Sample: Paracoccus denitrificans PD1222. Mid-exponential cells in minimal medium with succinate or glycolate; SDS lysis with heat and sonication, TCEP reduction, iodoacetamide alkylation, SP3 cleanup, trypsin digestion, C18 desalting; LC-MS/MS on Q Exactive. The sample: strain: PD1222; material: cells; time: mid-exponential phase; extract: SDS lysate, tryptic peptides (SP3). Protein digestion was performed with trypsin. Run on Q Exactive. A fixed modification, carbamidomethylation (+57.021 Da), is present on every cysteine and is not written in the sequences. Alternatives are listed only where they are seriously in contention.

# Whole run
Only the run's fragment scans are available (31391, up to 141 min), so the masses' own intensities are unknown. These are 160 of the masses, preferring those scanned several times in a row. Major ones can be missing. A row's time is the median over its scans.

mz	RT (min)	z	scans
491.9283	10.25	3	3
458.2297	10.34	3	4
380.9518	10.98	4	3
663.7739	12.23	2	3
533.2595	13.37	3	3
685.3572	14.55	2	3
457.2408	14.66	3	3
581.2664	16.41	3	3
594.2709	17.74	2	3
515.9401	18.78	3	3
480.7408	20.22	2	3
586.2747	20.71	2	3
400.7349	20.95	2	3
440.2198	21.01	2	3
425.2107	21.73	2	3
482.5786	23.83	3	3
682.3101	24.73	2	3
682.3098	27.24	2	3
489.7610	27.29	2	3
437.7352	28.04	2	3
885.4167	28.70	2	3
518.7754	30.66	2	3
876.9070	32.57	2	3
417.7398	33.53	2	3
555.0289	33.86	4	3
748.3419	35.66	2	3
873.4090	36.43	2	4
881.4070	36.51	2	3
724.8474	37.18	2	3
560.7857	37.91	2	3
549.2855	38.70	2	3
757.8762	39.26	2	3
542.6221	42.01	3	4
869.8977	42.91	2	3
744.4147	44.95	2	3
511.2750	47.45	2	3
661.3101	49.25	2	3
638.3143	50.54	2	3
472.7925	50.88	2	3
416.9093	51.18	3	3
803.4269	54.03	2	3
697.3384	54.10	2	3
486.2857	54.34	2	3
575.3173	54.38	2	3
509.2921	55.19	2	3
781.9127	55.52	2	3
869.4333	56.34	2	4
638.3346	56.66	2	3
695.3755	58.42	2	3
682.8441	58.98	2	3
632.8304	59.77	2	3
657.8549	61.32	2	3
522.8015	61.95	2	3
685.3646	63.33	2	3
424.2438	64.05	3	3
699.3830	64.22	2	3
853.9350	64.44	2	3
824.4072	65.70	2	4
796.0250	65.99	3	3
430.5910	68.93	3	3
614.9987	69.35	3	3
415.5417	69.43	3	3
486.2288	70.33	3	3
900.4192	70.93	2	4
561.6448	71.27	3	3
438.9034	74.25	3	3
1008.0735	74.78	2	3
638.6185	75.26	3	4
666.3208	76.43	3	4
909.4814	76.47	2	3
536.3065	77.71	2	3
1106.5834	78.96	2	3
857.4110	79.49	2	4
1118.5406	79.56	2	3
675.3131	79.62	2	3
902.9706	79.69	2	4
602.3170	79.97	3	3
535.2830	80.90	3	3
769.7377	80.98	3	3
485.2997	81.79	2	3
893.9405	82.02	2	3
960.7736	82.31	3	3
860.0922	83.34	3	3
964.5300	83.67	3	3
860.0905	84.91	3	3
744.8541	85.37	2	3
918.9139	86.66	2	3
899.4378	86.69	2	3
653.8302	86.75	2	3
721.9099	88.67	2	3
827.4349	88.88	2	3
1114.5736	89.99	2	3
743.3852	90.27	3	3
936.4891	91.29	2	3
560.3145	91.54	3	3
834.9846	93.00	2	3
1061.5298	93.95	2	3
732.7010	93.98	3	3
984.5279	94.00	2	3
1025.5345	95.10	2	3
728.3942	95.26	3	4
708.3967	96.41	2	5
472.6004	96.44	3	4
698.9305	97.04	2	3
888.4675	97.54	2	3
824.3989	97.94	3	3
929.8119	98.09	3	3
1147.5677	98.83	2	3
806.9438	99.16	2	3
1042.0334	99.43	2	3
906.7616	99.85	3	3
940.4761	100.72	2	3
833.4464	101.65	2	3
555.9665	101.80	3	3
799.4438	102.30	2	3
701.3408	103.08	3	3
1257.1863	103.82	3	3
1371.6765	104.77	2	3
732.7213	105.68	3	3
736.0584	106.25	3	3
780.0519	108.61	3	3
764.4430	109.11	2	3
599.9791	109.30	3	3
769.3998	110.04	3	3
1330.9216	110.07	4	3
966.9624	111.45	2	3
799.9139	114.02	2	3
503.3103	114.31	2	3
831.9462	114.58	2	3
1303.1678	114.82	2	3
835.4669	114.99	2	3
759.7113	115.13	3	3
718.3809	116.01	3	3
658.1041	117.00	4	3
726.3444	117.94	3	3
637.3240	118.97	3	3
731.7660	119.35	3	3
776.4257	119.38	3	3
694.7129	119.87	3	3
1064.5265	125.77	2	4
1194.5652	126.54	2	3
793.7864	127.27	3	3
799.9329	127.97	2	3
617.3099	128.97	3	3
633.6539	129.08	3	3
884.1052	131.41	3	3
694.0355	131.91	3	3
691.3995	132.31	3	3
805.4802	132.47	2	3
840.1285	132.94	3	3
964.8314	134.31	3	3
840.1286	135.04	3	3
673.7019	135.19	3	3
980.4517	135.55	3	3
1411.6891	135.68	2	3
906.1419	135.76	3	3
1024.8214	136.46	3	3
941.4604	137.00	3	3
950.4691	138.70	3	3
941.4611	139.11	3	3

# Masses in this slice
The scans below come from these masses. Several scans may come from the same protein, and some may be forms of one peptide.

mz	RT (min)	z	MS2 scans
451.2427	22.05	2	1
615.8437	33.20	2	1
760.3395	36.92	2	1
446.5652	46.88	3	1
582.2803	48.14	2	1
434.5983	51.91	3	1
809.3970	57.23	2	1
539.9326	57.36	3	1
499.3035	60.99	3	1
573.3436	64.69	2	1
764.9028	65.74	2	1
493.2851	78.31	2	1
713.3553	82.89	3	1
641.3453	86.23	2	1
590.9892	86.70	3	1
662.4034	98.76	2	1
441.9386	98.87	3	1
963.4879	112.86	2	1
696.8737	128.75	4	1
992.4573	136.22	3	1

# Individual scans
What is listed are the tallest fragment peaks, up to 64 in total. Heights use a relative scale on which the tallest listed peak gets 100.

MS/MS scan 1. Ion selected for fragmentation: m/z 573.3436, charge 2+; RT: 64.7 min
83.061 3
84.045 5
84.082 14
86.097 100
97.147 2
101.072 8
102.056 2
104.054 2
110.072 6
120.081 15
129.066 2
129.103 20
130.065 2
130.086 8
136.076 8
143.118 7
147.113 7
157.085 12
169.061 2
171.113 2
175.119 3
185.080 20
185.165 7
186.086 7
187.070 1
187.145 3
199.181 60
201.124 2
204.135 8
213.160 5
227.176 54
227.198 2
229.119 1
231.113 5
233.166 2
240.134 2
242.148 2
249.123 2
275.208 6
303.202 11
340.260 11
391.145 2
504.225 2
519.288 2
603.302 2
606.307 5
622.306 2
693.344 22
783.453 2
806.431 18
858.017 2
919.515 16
Assigned peaks:
mz,ion
147.11,y1
204.14,y2
303.20,y3
606.31,y6
693.34,y7
806.43,y8
919.52,y9
227.18,b2
340.26,b3
129.10,y1-H2O
130.09,y1-NH3
199.18,a2
201.12,int. IS
229.12,int. EV
391.15,int. SSSE
84.05,imm(E-H2O)
84.08,imm(K-NH3)
86.10,imm(L/I)
102.06,imm(E)
Proposed peptide: LLLISSSEVGK 0.99
From: NmrA family protein (Pden_4294, A1BA14)

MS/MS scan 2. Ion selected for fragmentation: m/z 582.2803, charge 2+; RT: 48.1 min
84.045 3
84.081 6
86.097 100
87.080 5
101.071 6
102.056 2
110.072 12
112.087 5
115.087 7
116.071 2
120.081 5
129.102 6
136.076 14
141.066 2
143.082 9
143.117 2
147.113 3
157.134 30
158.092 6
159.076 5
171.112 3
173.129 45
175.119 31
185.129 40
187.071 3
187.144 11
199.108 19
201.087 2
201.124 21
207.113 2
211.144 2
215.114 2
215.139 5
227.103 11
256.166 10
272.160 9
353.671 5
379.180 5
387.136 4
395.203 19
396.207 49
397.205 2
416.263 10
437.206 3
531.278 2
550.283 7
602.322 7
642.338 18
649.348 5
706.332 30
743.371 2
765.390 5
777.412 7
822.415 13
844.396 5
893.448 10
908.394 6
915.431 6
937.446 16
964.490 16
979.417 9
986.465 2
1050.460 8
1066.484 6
Assigned peaks:
mz,ion
175.12,y1
706.33,y5
353.67,y5²⁺
908.39,y7
1050.46,y9
185.13,b2
256.17,b3
158.09,y1-NH3
642.34,y5-CH4SO
844.40,y7-CH4SO
915.43,y8-CH4SO
986.47,y9-CH4SO
157.13,a2
550.28,precursor-CH4SO²⁺
86.10,imm(L/I)
112.09,imm(R-NH3)
Proposed peptide: IAASDPTM(ox)WR 0.98
From: prephenate dehydrogenase (Pden_1408, A1B1W5)

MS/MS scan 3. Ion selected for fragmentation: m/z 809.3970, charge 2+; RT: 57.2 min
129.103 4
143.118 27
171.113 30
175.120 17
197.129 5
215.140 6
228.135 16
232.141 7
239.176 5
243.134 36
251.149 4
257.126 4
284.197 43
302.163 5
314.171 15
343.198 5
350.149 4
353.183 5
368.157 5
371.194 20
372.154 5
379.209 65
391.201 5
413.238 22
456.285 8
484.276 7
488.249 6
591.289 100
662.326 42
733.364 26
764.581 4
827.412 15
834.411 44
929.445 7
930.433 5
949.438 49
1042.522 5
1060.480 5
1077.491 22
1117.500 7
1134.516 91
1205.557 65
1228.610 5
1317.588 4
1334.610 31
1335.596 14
Assigned peaks:
mz,ion
175.12,y1
232.14,y2
379.21,y3
591.29,y5
662.33,y6
733.36,y7
834.41,y8
949.44,y9
1077.49,y10
1134.52,y11
1205.56,y12
1334.61,y13
171.11,b2
284.20,b3
413.24,b4
484.28,b5
1060.48,y10-NH3
1117.50,y11-NH3
143.12,a2
456.29,a5
215.14,int. IE-CO
243.13,int. IE
257.13,int. AGQ
314.17,int. IEA
371.19,int. IEAG
372.15,int. AGQD
Proposed peptide: GIIEAGQDTAAPDFGR 0.99
From: prephenate dehydrogenase (Pden_1408, A1B1W5)

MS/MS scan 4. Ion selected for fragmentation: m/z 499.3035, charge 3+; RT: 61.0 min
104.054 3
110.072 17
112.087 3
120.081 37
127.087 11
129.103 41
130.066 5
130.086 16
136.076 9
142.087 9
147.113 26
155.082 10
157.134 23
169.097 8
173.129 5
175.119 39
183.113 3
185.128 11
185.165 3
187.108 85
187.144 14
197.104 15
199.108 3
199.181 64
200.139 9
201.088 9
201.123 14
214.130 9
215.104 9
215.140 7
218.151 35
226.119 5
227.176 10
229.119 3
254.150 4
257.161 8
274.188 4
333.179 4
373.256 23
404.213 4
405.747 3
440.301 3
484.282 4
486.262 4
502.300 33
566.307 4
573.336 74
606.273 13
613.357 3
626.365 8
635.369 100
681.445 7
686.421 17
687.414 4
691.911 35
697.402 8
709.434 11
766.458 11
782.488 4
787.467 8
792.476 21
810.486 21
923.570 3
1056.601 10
Assigned peaks:
mz,ion
175.12,y1
274.19,y2
373.26,y3
502.30,y4
573.34,y5
686.42,y6
787.47,y7
1056.60,y10
635.37,y12²⁺
691.91,y13²⁺
227.18,b2
440.30,b4
709.43,b7
810.49,b8
405.75,b8²⁺
923.57,b9
257.16,y2-NH3
626.37,y12-H2O²⁺
792.48,b8-H2O
199.18,a2
681.45,a7
782.49,a8
157.13,int. LA-CO
185.13,int. LA
187.14,int. TL-CO
199.11,int. PT
201.09,int. AE
201.12,int. EV-CO
214.13,int. GR
215.14,int. TL
229.12,int. EV
112.09,imm(R-NH3)
Proposed peptide: LIGRPTATLAEVVR 0.99
From: NmrA family protein (Pden_4294, A1BA14)

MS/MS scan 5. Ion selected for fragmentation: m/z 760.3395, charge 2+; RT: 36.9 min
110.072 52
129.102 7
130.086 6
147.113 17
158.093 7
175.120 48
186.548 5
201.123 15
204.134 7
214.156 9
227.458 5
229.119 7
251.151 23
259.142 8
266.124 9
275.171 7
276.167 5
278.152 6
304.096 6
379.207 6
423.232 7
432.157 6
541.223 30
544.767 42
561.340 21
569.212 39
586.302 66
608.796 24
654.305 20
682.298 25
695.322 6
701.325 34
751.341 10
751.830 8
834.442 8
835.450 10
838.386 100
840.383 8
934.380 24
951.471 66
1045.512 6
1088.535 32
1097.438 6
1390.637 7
Assigned peaks:
mz,ion
175.12,y1
276.17,y2
423.23,y3
586.30,y4
701.33,y5
838.39,y6
951.47,y7
1088.54,y8
544.77,y8²⁺
608.80,y10²⁺
304.10,b3
432.16,b5
569.21,b6
682.30,b7
934.38,b9
1097.44,b10
158.09,y1-NH3
259.14,y2-NH3
541.22,a6
654.31,a7
751.34,precursor-H2O²⁺
751.83,precursor-NH3²⁺
251.15,int. HL
266.12,int. GAH
379.21,int. GAHL
110.07,imm(H)
Proposed peptide: MGDGAHLHDYFTR 0.99
From: prephenate dehydrogenase (Pden_1408, A1B1W5)

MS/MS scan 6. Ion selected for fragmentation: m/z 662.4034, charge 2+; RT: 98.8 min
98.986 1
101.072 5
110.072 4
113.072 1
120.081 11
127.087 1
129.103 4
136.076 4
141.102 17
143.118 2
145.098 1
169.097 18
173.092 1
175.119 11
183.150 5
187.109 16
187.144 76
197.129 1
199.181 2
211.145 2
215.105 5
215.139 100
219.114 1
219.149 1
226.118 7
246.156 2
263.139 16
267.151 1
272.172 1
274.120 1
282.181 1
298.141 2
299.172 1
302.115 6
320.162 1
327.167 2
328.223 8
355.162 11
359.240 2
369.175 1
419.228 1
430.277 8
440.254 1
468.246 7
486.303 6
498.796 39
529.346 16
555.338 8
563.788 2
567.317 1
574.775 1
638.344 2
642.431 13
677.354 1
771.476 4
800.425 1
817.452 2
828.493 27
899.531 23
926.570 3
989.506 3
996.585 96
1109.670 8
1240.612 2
Assigned peaks:
mz,ion
175.12,y1
246.16,y2
359.24,y3
430.28,y4
529.35,y5
642.43,y6
771.48,y7
828.49,y8
899.53,y9
996.59,y10
498.80,y10²⁺
1109.67,y11
555.34,y11²⁺
215.14,b2
328.22,b3
197.13,b2-H2O
187.14,a2
141.10,int. PA-CO
169.10,int. PA
183.15,int. LP-CO
211.15,int. LP
226.12,int. PAG
282.18,int. LPA
355.16,int. PAGE
468.25,int. PAGEI
567.32,int. PAGEIV
Proposed peptide: TLLPAGEIVALAR 0.99
From: NmrA family protein (Pden_4294, A1BA14)

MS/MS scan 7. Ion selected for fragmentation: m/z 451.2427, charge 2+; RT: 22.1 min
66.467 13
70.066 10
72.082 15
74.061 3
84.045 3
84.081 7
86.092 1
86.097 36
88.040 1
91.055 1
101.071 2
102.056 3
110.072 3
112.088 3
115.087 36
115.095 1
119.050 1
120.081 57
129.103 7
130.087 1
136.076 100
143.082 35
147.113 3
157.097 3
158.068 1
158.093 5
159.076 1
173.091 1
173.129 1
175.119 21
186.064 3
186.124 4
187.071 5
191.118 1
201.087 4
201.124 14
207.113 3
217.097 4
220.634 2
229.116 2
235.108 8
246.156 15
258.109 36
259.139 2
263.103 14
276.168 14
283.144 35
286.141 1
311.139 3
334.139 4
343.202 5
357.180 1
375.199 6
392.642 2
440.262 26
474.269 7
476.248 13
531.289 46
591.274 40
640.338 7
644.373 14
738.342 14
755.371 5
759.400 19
Assigned peaks:
mz,ion
175.12,y1
246.16,y2
375.20,y3
474.27,y4
531.29,y5
644.37,y6
759.40,y7
143.08,b2
258.11,b3
158.09,y1-NH3
115.09,a2
286.14,int. DLG
357.18,int. ADLG
72.08,imm(V)
84.05,imm(E-H2O)
86.10,imm(L/I)
88.04,imm(D)
102.06,imm(E)
112.09,imm(R-NH3)
Proposed peptide: AADLGVEAR 0.99
From: NmrA family protein (Pden_4294, A1BA14)

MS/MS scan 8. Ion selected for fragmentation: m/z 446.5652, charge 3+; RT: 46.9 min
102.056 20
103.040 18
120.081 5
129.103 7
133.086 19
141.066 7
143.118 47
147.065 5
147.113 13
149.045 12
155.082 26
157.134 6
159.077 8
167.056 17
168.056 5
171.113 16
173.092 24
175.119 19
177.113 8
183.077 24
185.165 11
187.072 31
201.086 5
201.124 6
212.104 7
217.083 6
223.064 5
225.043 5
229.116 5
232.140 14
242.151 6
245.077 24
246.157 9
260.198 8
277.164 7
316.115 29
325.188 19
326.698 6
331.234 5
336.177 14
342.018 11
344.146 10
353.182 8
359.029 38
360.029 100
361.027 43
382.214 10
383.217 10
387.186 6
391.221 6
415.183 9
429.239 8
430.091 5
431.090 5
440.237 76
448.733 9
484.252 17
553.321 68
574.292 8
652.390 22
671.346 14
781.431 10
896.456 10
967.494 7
Assigned peaks:
mz,ion
175.12,y1
246.16,y2
383.22,y3
440.24,y4
553.32,y5
277.16,y5²⁺
652.39,y6
326.70,y6²⁺
781.43,y7
391.22,y7²⁺
896.46,y8
448.73,y8²⁺
967.49,y9
484.25,y9²⁺
201.09,b2
382.21,y7-H2O²⁺
183.08,b2-H2O
353.18,b4-H2O
102.06,a1
173.09,a2
242.15,int. AGL
316.12,int. ADE
344.15,int. DEV
415.18,int. ADEV
Proposed peptide: EAGLADEVIGHAR 0.99
From: prephenate dehydrogenase (Pden_1408, A1B1W5)

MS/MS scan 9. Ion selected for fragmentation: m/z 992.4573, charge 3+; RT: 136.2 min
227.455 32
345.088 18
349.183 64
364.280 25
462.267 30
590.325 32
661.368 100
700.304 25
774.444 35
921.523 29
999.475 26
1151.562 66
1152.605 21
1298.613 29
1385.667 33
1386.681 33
Assigned peaks:
mz,ion
349.18,y3
462.27,y4
590.33,y5
661.37,y6
774.44,y7
921.52,y8
1151.56,y10
1385.67,y12
700.30,b6
999.48,b8
1298.61,b11
1386.68,y12 M+1
Proposed peptide: ASEQFHWLNQGYESFDDFLAQLSSR 0.90
From: N-acetyltransferase (Pden_2734, A1B5M4)

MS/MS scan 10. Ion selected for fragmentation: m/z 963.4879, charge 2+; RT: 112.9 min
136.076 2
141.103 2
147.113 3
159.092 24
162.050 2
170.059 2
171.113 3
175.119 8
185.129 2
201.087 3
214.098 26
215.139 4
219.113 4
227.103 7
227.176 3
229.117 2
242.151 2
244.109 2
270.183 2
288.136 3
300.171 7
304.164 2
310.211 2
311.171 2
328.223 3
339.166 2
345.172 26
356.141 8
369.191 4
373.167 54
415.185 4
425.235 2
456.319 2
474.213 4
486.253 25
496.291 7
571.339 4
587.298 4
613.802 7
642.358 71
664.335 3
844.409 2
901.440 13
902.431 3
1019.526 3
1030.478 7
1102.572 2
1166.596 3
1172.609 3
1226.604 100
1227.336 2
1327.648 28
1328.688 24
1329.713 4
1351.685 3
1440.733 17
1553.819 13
Assigned peaks:
mz,ion
175.12,y1
304.16,y2
642.36,y6
844.41,y8
901.44,y9
1030.48,y10
1226.60,y12
613.80,y12²⁺
1327.65,y13
664.34,y13²⁺
1440.73,y14
1553.82,y15
373.17,b2
486.25,b3
345.17,a2
171.11,int. AV
215.14,int. LT
227.18,int. LL
229.12,int. VE
242.15,int. AAV
300.17,int. WL
310.21,int. LLT-H2O
328.22,int. LLT
159.09,imm(W)
Proposed peptide: WWLLTPVEGSDPAAVER 0.99
From: prephenate dehydrogenase (Pden_1408, A1B1W5)

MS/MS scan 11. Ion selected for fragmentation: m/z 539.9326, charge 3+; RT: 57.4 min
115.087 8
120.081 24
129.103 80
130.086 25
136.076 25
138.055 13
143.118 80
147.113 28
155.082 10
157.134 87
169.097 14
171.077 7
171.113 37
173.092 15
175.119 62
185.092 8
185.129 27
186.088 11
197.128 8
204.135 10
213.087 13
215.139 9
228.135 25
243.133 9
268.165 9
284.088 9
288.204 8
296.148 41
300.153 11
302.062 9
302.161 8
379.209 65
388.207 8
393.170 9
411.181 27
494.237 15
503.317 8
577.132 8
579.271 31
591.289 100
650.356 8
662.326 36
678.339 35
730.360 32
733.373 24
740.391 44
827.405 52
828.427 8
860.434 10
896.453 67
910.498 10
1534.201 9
The same neutral mass as scan 3, in a different charge state and at about the same time. Shared peaks include scan 3's b2, y1, y3, y5 and y6.
Assigned peaks:
mz,ion
175.12,y1
379.21,y3
494.24,y4
591.29,y5
296.15,y5²⁺
662.33,y6
171.11,b2
143.12,a2
120.08,imm(F)
Proposed peptide: GIIEAGQDTAAPDFGR 0.90
From: prephenate dehydrogenase (Pden_1408, A1B1W5)
Likely co-fragmented peptide: HICPAVLPPDIEEK/3 at m/z 539.95, with y1 147.11, b3 411.18, b5 579.27, b6 678.34, y6 730.36

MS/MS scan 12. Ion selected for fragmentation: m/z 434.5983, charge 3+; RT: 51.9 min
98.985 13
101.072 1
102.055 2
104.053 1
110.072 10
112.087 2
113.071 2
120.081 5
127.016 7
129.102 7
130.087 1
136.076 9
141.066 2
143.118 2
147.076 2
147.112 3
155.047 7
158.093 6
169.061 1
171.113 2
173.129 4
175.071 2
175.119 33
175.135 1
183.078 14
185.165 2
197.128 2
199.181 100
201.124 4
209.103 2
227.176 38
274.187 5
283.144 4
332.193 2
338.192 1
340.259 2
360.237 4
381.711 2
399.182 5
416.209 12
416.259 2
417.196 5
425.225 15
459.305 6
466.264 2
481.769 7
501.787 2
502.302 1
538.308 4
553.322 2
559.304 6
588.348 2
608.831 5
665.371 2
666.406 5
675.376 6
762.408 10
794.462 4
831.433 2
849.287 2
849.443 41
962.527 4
Relative to scan 1, this peptide measures about 156.10 Da heavier. Recurring here: that scan's b2 and b3. Moved by the same mass: that scan's y2 to 360.24 (y3 here), y3 to 459.31 (y4 here), y6 to 762.41 (y7 here), y7 to 849.44 (y8 here), y8 to 962.53 (y9 here).
Assigned peaks:
mz,ion
175.12,y1
360.24,y3
459.31,y4
588.35,y5
675.38,y6
338.19,y6²⁺
762.41,y7
381.71,y7²⁺
849.44,y8
425.23,y8²⁺
962.53,y9
481.77,y9²⁺
538.31,y10²⁺
227.18,b2
340.26,b3
158.09,y1-NH3
831.43,y8-H2O
199.18,a2
147.08,int. SS-CO
173.13,int. IS-CO
175.07,int. SS
201.12,int. IS
102.06,imm(E)
112.09,imm(R-NH3)
Proposed peptide: LLLISSSEVGKR 0.99
From: NmrA family protein (Pden_4294, A1BA14)

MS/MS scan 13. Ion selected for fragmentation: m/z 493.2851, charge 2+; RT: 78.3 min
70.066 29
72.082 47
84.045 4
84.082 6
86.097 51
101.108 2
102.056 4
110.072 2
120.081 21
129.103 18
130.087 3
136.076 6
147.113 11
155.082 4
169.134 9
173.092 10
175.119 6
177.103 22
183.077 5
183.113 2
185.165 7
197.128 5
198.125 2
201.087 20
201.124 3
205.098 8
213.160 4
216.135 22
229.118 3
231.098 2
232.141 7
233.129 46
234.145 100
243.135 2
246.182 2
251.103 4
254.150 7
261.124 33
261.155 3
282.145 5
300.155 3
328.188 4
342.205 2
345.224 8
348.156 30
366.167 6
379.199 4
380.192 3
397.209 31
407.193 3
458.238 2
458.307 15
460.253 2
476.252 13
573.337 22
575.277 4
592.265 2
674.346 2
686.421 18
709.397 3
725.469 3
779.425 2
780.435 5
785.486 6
Assigned peaks:
mz,ion
175.12,y1
232.14,y2
345.22,y3
458.31,y4
573.34,y5
686.42,y6
785.49,y7
201.09,b2
300.16,b3
183.08,b2-H2O
282.15,b3-H2O
102.06,a1
173.09,a2
328.19,int. VLD
342.21,int. LDI
72.08,imm(V)
84.05,imm(E-H2O)
86.10,imm(L/I)
Proposed peptide: EAVLDILGR 0.90
From: prephenate dehydrogenase (Pden_1408, A1B1W5)
Likely co-fragmented peptide: TEFDVVLVDAGANK/3 at m/z 493.26, with y1 147.11, b2 231.10, y2 261.16, y5 460.25, y6 575.28, b5 592.27, y7 674.35

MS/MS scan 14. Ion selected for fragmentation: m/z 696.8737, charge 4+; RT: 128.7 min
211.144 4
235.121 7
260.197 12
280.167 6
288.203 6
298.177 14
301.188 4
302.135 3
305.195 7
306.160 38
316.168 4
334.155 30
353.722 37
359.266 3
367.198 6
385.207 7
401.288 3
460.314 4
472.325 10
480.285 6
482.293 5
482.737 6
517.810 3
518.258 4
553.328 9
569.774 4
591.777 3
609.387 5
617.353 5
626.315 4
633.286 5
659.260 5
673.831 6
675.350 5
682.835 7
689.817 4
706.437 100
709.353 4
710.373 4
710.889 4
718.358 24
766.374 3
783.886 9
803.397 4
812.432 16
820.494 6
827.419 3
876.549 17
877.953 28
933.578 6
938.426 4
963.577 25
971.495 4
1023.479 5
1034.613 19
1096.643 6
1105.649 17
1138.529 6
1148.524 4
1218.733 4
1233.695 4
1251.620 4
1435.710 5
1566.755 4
Assigned peaks:
mz,ion
288.20,y2
401.29,y3
472.33,y4
609.39,y5
305.20,y5²⁺
706.44,y6
353.72,y6²⁺
876.55,y8
963.58,y9
482.29,y9²⁺
1034.61,y10
517.81,y10²⁺
1105.65,y11
553.33,y11²⁺
1218.73,y12
298.18,b3
385.21,b4
827.42,b8
482.74,b9²⁺
682.84,b13²⁺
1435.71,b14
718.36,b14²⁺
1566.76,b15
783.89,b15²⁺
280.17,b3-H2O
367.20,b4-H2O
480.29,b5-H2O
673.83,b13-H2O²⁺
709.35,b14-H2O²⁺
211.14,int. PL
235.12,int. PH
302.14,int. ATE
316.17,int. AML
Proposed peptide: SPLSLAEEHVATEAMLAASGIPHAILR 0.99
From: NmrA family protein (Pden_4294, A1BA14)
Likely co-fragmented peptide: FWMGFGEHYINVFTVLK/3 at m/z 696.69, with y2 260.20, b2 334.16, y3 359.27, y4 460.31, y7 820.49, y8 933.58, y9 1096.64, y10 1233.70

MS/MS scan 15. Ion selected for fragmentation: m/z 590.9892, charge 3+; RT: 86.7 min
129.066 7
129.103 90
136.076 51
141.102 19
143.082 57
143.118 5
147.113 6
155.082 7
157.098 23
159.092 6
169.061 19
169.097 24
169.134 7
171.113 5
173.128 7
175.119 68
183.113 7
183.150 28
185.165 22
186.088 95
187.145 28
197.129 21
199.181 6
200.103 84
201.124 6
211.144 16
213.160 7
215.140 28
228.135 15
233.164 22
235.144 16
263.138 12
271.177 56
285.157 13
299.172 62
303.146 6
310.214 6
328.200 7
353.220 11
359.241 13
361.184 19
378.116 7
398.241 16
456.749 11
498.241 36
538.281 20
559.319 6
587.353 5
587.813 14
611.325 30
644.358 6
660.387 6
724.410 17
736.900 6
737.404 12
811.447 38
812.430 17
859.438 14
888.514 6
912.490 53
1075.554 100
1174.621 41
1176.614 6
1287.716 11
Assigned peaks:
mz,ion
175.12,y1
361.18,y3
498.24,y4
611.33,y5
724.41,y6
811.45,y7
912.49,y8
456.75,y8²⁺
1075.55,y9
538.28,y9²⁺
1174.62,y10
587.81,y10²⁺
1287.72,y11
644.36,y11²⁺
736.90,y13²⁺
143.08,b2
200.10,b3
299.17,b4
271.18,a4
129.07,int. AG
129.10,int. GV-CO
157.10,int. GV
173.13,int. SL-CO
183.11,int. SL-H2O
185.17,int. IV-CO
186.09,int. GQ
201.12,int. SL
213.16,int. IV
228.14,int. AGV
235.14,int. VY-CO
263.14,int. VY
285.16,int. VGQ
398.24,int. VGQI
136.08,imm(Y)
Proposed peptide: AAGVGQIVYTSLLHADR 0.99
From: NmrA family protein (Pden_4294, A1BA14)

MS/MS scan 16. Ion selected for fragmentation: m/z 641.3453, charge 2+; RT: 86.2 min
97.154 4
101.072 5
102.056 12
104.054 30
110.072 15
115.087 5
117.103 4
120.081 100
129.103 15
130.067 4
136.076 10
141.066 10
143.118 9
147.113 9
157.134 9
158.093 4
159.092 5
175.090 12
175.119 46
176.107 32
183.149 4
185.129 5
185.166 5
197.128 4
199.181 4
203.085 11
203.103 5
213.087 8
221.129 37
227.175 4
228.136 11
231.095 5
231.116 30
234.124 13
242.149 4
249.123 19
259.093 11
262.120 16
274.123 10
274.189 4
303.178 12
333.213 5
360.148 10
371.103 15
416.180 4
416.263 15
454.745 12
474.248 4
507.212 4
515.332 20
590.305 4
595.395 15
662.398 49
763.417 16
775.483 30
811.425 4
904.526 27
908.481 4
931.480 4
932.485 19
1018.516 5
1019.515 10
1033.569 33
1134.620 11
Assigned peaks:
mz,ion
175.12,y1
303.18,y2
416.26,y3
515.33,y4
662.40,y5
775.48,y6
904.53,y7
1033.57,y8
1134.62,y9
249.12,b2
507.21,b4
158.09,y1-NH3
231.12,b2-H2O
221.13,a2
242.15,int. LQ
259.09,int. EE
101.07,imm(Q)
102.06,imm(E)
120.08,imm(F)
Proposed peptide: FTEELFVLQR 0.99
From: prephenate dehydrogenase (Pden_1408, A1B1W5)

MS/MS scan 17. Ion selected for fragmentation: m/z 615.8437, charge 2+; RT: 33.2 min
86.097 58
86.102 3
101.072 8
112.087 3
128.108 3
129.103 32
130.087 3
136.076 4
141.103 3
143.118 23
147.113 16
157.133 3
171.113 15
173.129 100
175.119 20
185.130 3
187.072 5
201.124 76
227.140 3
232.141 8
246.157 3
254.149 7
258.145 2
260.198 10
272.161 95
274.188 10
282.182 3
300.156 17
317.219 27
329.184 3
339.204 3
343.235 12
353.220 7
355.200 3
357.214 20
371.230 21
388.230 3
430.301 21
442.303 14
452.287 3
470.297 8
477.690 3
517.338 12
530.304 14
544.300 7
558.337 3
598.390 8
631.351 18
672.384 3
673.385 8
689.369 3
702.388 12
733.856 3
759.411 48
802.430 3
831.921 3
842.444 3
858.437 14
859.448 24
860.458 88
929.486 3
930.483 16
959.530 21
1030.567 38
Assigned peaks:
mz,ion
175.12,y1
232.14,y2
530.30,y5
631.35,y6
702.39,y7
759.41,y8
860.46,y9
959.53,y10
1030.57,y11
201.12,b2
272.16,b3
371.23,b4
842.44,y9-H2O
254.15,b3-H2O
353.22,b4-H2O
173.13,a2
343.24,a4
143.12,int. VA-CO
171.11,int. VA
258.15,int. VTG
329.18,int. AVTG
86.10,imm(L/I)
101.07,imm(Q)
112.09,imm(R-NH3)
Proposed peptide: TVAVTGATGQLGR 0.99
From: NmrA family protein (Pden_4294, A1BA14)
Likely co-fragmented peptide: ADLAGENGLAAAR/2 at m/z 614.82, with b2 187.07, y2 246.16, b3 300.16, y4 388.23, y6 558.34, y7 672.38, y9 858.44, y10 929.49

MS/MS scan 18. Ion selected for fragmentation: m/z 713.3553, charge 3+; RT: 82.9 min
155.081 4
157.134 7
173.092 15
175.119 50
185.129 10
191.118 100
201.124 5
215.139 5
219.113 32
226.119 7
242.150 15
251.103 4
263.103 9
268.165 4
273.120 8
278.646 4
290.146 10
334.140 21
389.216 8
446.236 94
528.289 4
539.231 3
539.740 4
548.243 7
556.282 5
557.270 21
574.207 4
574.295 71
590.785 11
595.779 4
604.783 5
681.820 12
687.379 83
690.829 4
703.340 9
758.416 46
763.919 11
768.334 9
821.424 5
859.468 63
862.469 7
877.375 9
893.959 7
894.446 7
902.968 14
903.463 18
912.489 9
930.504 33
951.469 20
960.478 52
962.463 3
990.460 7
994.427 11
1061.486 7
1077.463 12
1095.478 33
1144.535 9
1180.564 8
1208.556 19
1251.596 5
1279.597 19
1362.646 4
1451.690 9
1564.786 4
Assigned peaks:
mz,ion
175.12,y1
290.15,y2
389.22,y3
446.24,y4
574.30,y5
687.38,y6
758.42,y7
859.47,y8
930.50,y9
763.92,y14²⁺
902.97,y16²⁺
960.48,y17²⁺
219.11,b2
334.14,b3
768.33,b6
994.43,b8
1095.48,b9
548.24,b9²⁺
1208.56,b10
604.78,b10²⁺
1279.60,b11
690.83,b12²⁺
1451.69,b13
273.12,y2-NH3
556.28,y5-H2O
557.27,y5-NH3
278.65,y5-H2O²⁺
912.49,y9-H2O
893.96,y16-H2O²⁺
894.45,y16-NH3²⁺
951.47,y17-H2O²⁺
1077.46,b9-H2O
539.23,b9-H2O²⁺
595.78,b10-H2O²⁺
1362.65,b12-H2O
681.82,b12-H2O²⁺
191.12,a2
1180.56,a10
1251.60,a11
155.08,int. AT-H2O
157.13,int. LA-CO
173.09,int. AT
185.13,int. LA
215.14,int. TL
242.15,int. LQ
263.10,int. FD
903.46,y16²⁺ M+1
Proposed peptide: AFDYDRPETLATALQGVDR 0.99
From: NmrA family protein (Pden_4294, A1BA14)

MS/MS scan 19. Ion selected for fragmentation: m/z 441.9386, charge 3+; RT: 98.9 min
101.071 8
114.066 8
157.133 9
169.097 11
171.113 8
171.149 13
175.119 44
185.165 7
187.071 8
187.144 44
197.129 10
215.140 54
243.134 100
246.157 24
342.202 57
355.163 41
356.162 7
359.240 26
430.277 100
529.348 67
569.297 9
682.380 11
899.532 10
Same neutral mass as scan 6, in a different charge state and at about the same time. Shared peaks include that scan's b2, y1, y2, y3, y4, y5 and y9.
Assigned peaks:
mz,ion
175.12,y1
246.16,y2
359.24,y3
430.28,y4
529.35,y5
899.53,y9
215.14,b2
682.38,b7
197.13,b2-H2O
187.14,a2
169.10,int. PA
171.11,int. VA
187.07,int. GE
243.13,int. EI
342.20,int. EIV
355.16,int. PAGE
Proposed peptide: TLLPAGEIVALAR 0.99
From: NmrA family protein (Pden_4294, A1BA14)

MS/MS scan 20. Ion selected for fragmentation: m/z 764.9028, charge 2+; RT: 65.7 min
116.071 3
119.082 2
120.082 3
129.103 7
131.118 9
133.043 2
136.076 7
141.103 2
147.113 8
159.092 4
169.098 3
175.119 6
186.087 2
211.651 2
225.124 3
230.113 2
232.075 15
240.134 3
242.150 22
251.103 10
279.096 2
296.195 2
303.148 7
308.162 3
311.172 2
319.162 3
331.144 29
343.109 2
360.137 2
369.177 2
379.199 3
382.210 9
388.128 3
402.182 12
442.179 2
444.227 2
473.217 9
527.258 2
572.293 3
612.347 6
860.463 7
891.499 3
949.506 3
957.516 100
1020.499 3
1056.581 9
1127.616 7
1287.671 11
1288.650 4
Assigned peaks:
mz,ion
175.12,y1
612.35,y6
860.46,y8
957.52,y9
1056.58,y10
1127.62,y11
242.15,b2
402.18,b3
473.22,b4
572.29,b5
225.12,b2-NH3
232.08,int. CA
331.14,int. CAV
360.14,int. QCA
120.08,imm(F)
133.04,imm(C(cam))
Proposed peptide: LQCAVPFTPVSGPR 0.99
From: N-acetyltransferase (Pden_2734, A1B5M4)

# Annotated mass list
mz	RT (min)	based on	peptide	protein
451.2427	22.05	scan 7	AADLGVEAR	NmrA family protein (A1BA14)
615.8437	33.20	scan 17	TVAVTGATGQLGR	NmrA family protein (A1BA14)
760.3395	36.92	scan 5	MGDGAHLHDYFTR	prephenate dehydrogenase (A1B1W5)
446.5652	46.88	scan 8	EAGLADEVIGHAR	prephenate dehydrogenase (A1B1W5)
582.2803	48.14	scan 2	IAASDPTM(ox)WR	prephenate dehydrogenase (A1B1W5)
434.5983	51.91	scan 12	LLLISSSEVGKR	NmrA family protein (A1BA14)
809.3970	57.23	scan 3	GIIEAGQDTAAPDFGR	prephenate dehydrogenase (A1B1W5)
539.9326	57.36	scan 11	GIIEAGQDTAAPDFGR	prephenate dehydrogenase (A1B1W5)
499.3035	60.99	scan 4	LIGRPTATLAEVVR	NmrA family protein (A1BA14)
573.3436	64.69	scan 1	LLLISSSEVGK	NmrA family protein (A1BA14)
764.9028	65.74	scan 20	LQCAVPFTPVSGPR	N-acetyltransferase (A1B5M4)
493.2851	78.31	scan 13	EAVLDILGR	prephenate dehydrogenase (A1B1W5)
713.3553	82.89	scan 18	AFDYDRPETLATALQGVDR	NmrA family protein (A1BA14)
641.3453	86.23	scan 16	FTEELFVLQR	prephenate dehydrogenase (A1B1W5)
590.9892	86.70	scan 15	AAGVGQIVYTSLLHADR	NmrA family protein (A1BA14)
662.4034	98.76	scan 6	TLLPAGEIVALAR	NmrA family protein (A1BA14)
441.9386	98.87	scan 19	TLLPAGEIVALAR	NmrA family protein (A1BA14)
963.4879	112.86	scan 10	WWLLTPVEGSDPAAVER	prephenate dehydrogenase (A1B1W5)
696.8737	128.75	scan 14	SPLSLAEEHVATEAMLAASGIPHAILR	NmrA family protein (A1BA14)
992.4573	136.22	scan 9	ASEQFHWLNQGYESFDDFLAQLSSR	N-acetyltransferase (A1B5M4)

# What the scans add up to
- Scans 1, 4, 6, 7, 12, 14, 15, 17, 18 and 19: 9 peptides of NmrA family protein (Pden_4294, A1BA14). These scans cover residues 2-14, 22-34, 39-78, 91-134 and 264-277 of its 280 residues.
- Scans 2, 3, 5, 8, 10, 11, 13 and 16: 7 peptides of prephenate dehydrogenase (Pden_1408, A1B1W5). These scans cover residues 26-38, 145-161, 228-237, 245-263, 267-279 and 286-301 of its 311 residues.
- Scans 9 and 20: 2 peptides of N-acetyltransferase (Pden_2734, A1B5M4). These scans cover residues 105-118 and 168-192 of its 385 residues.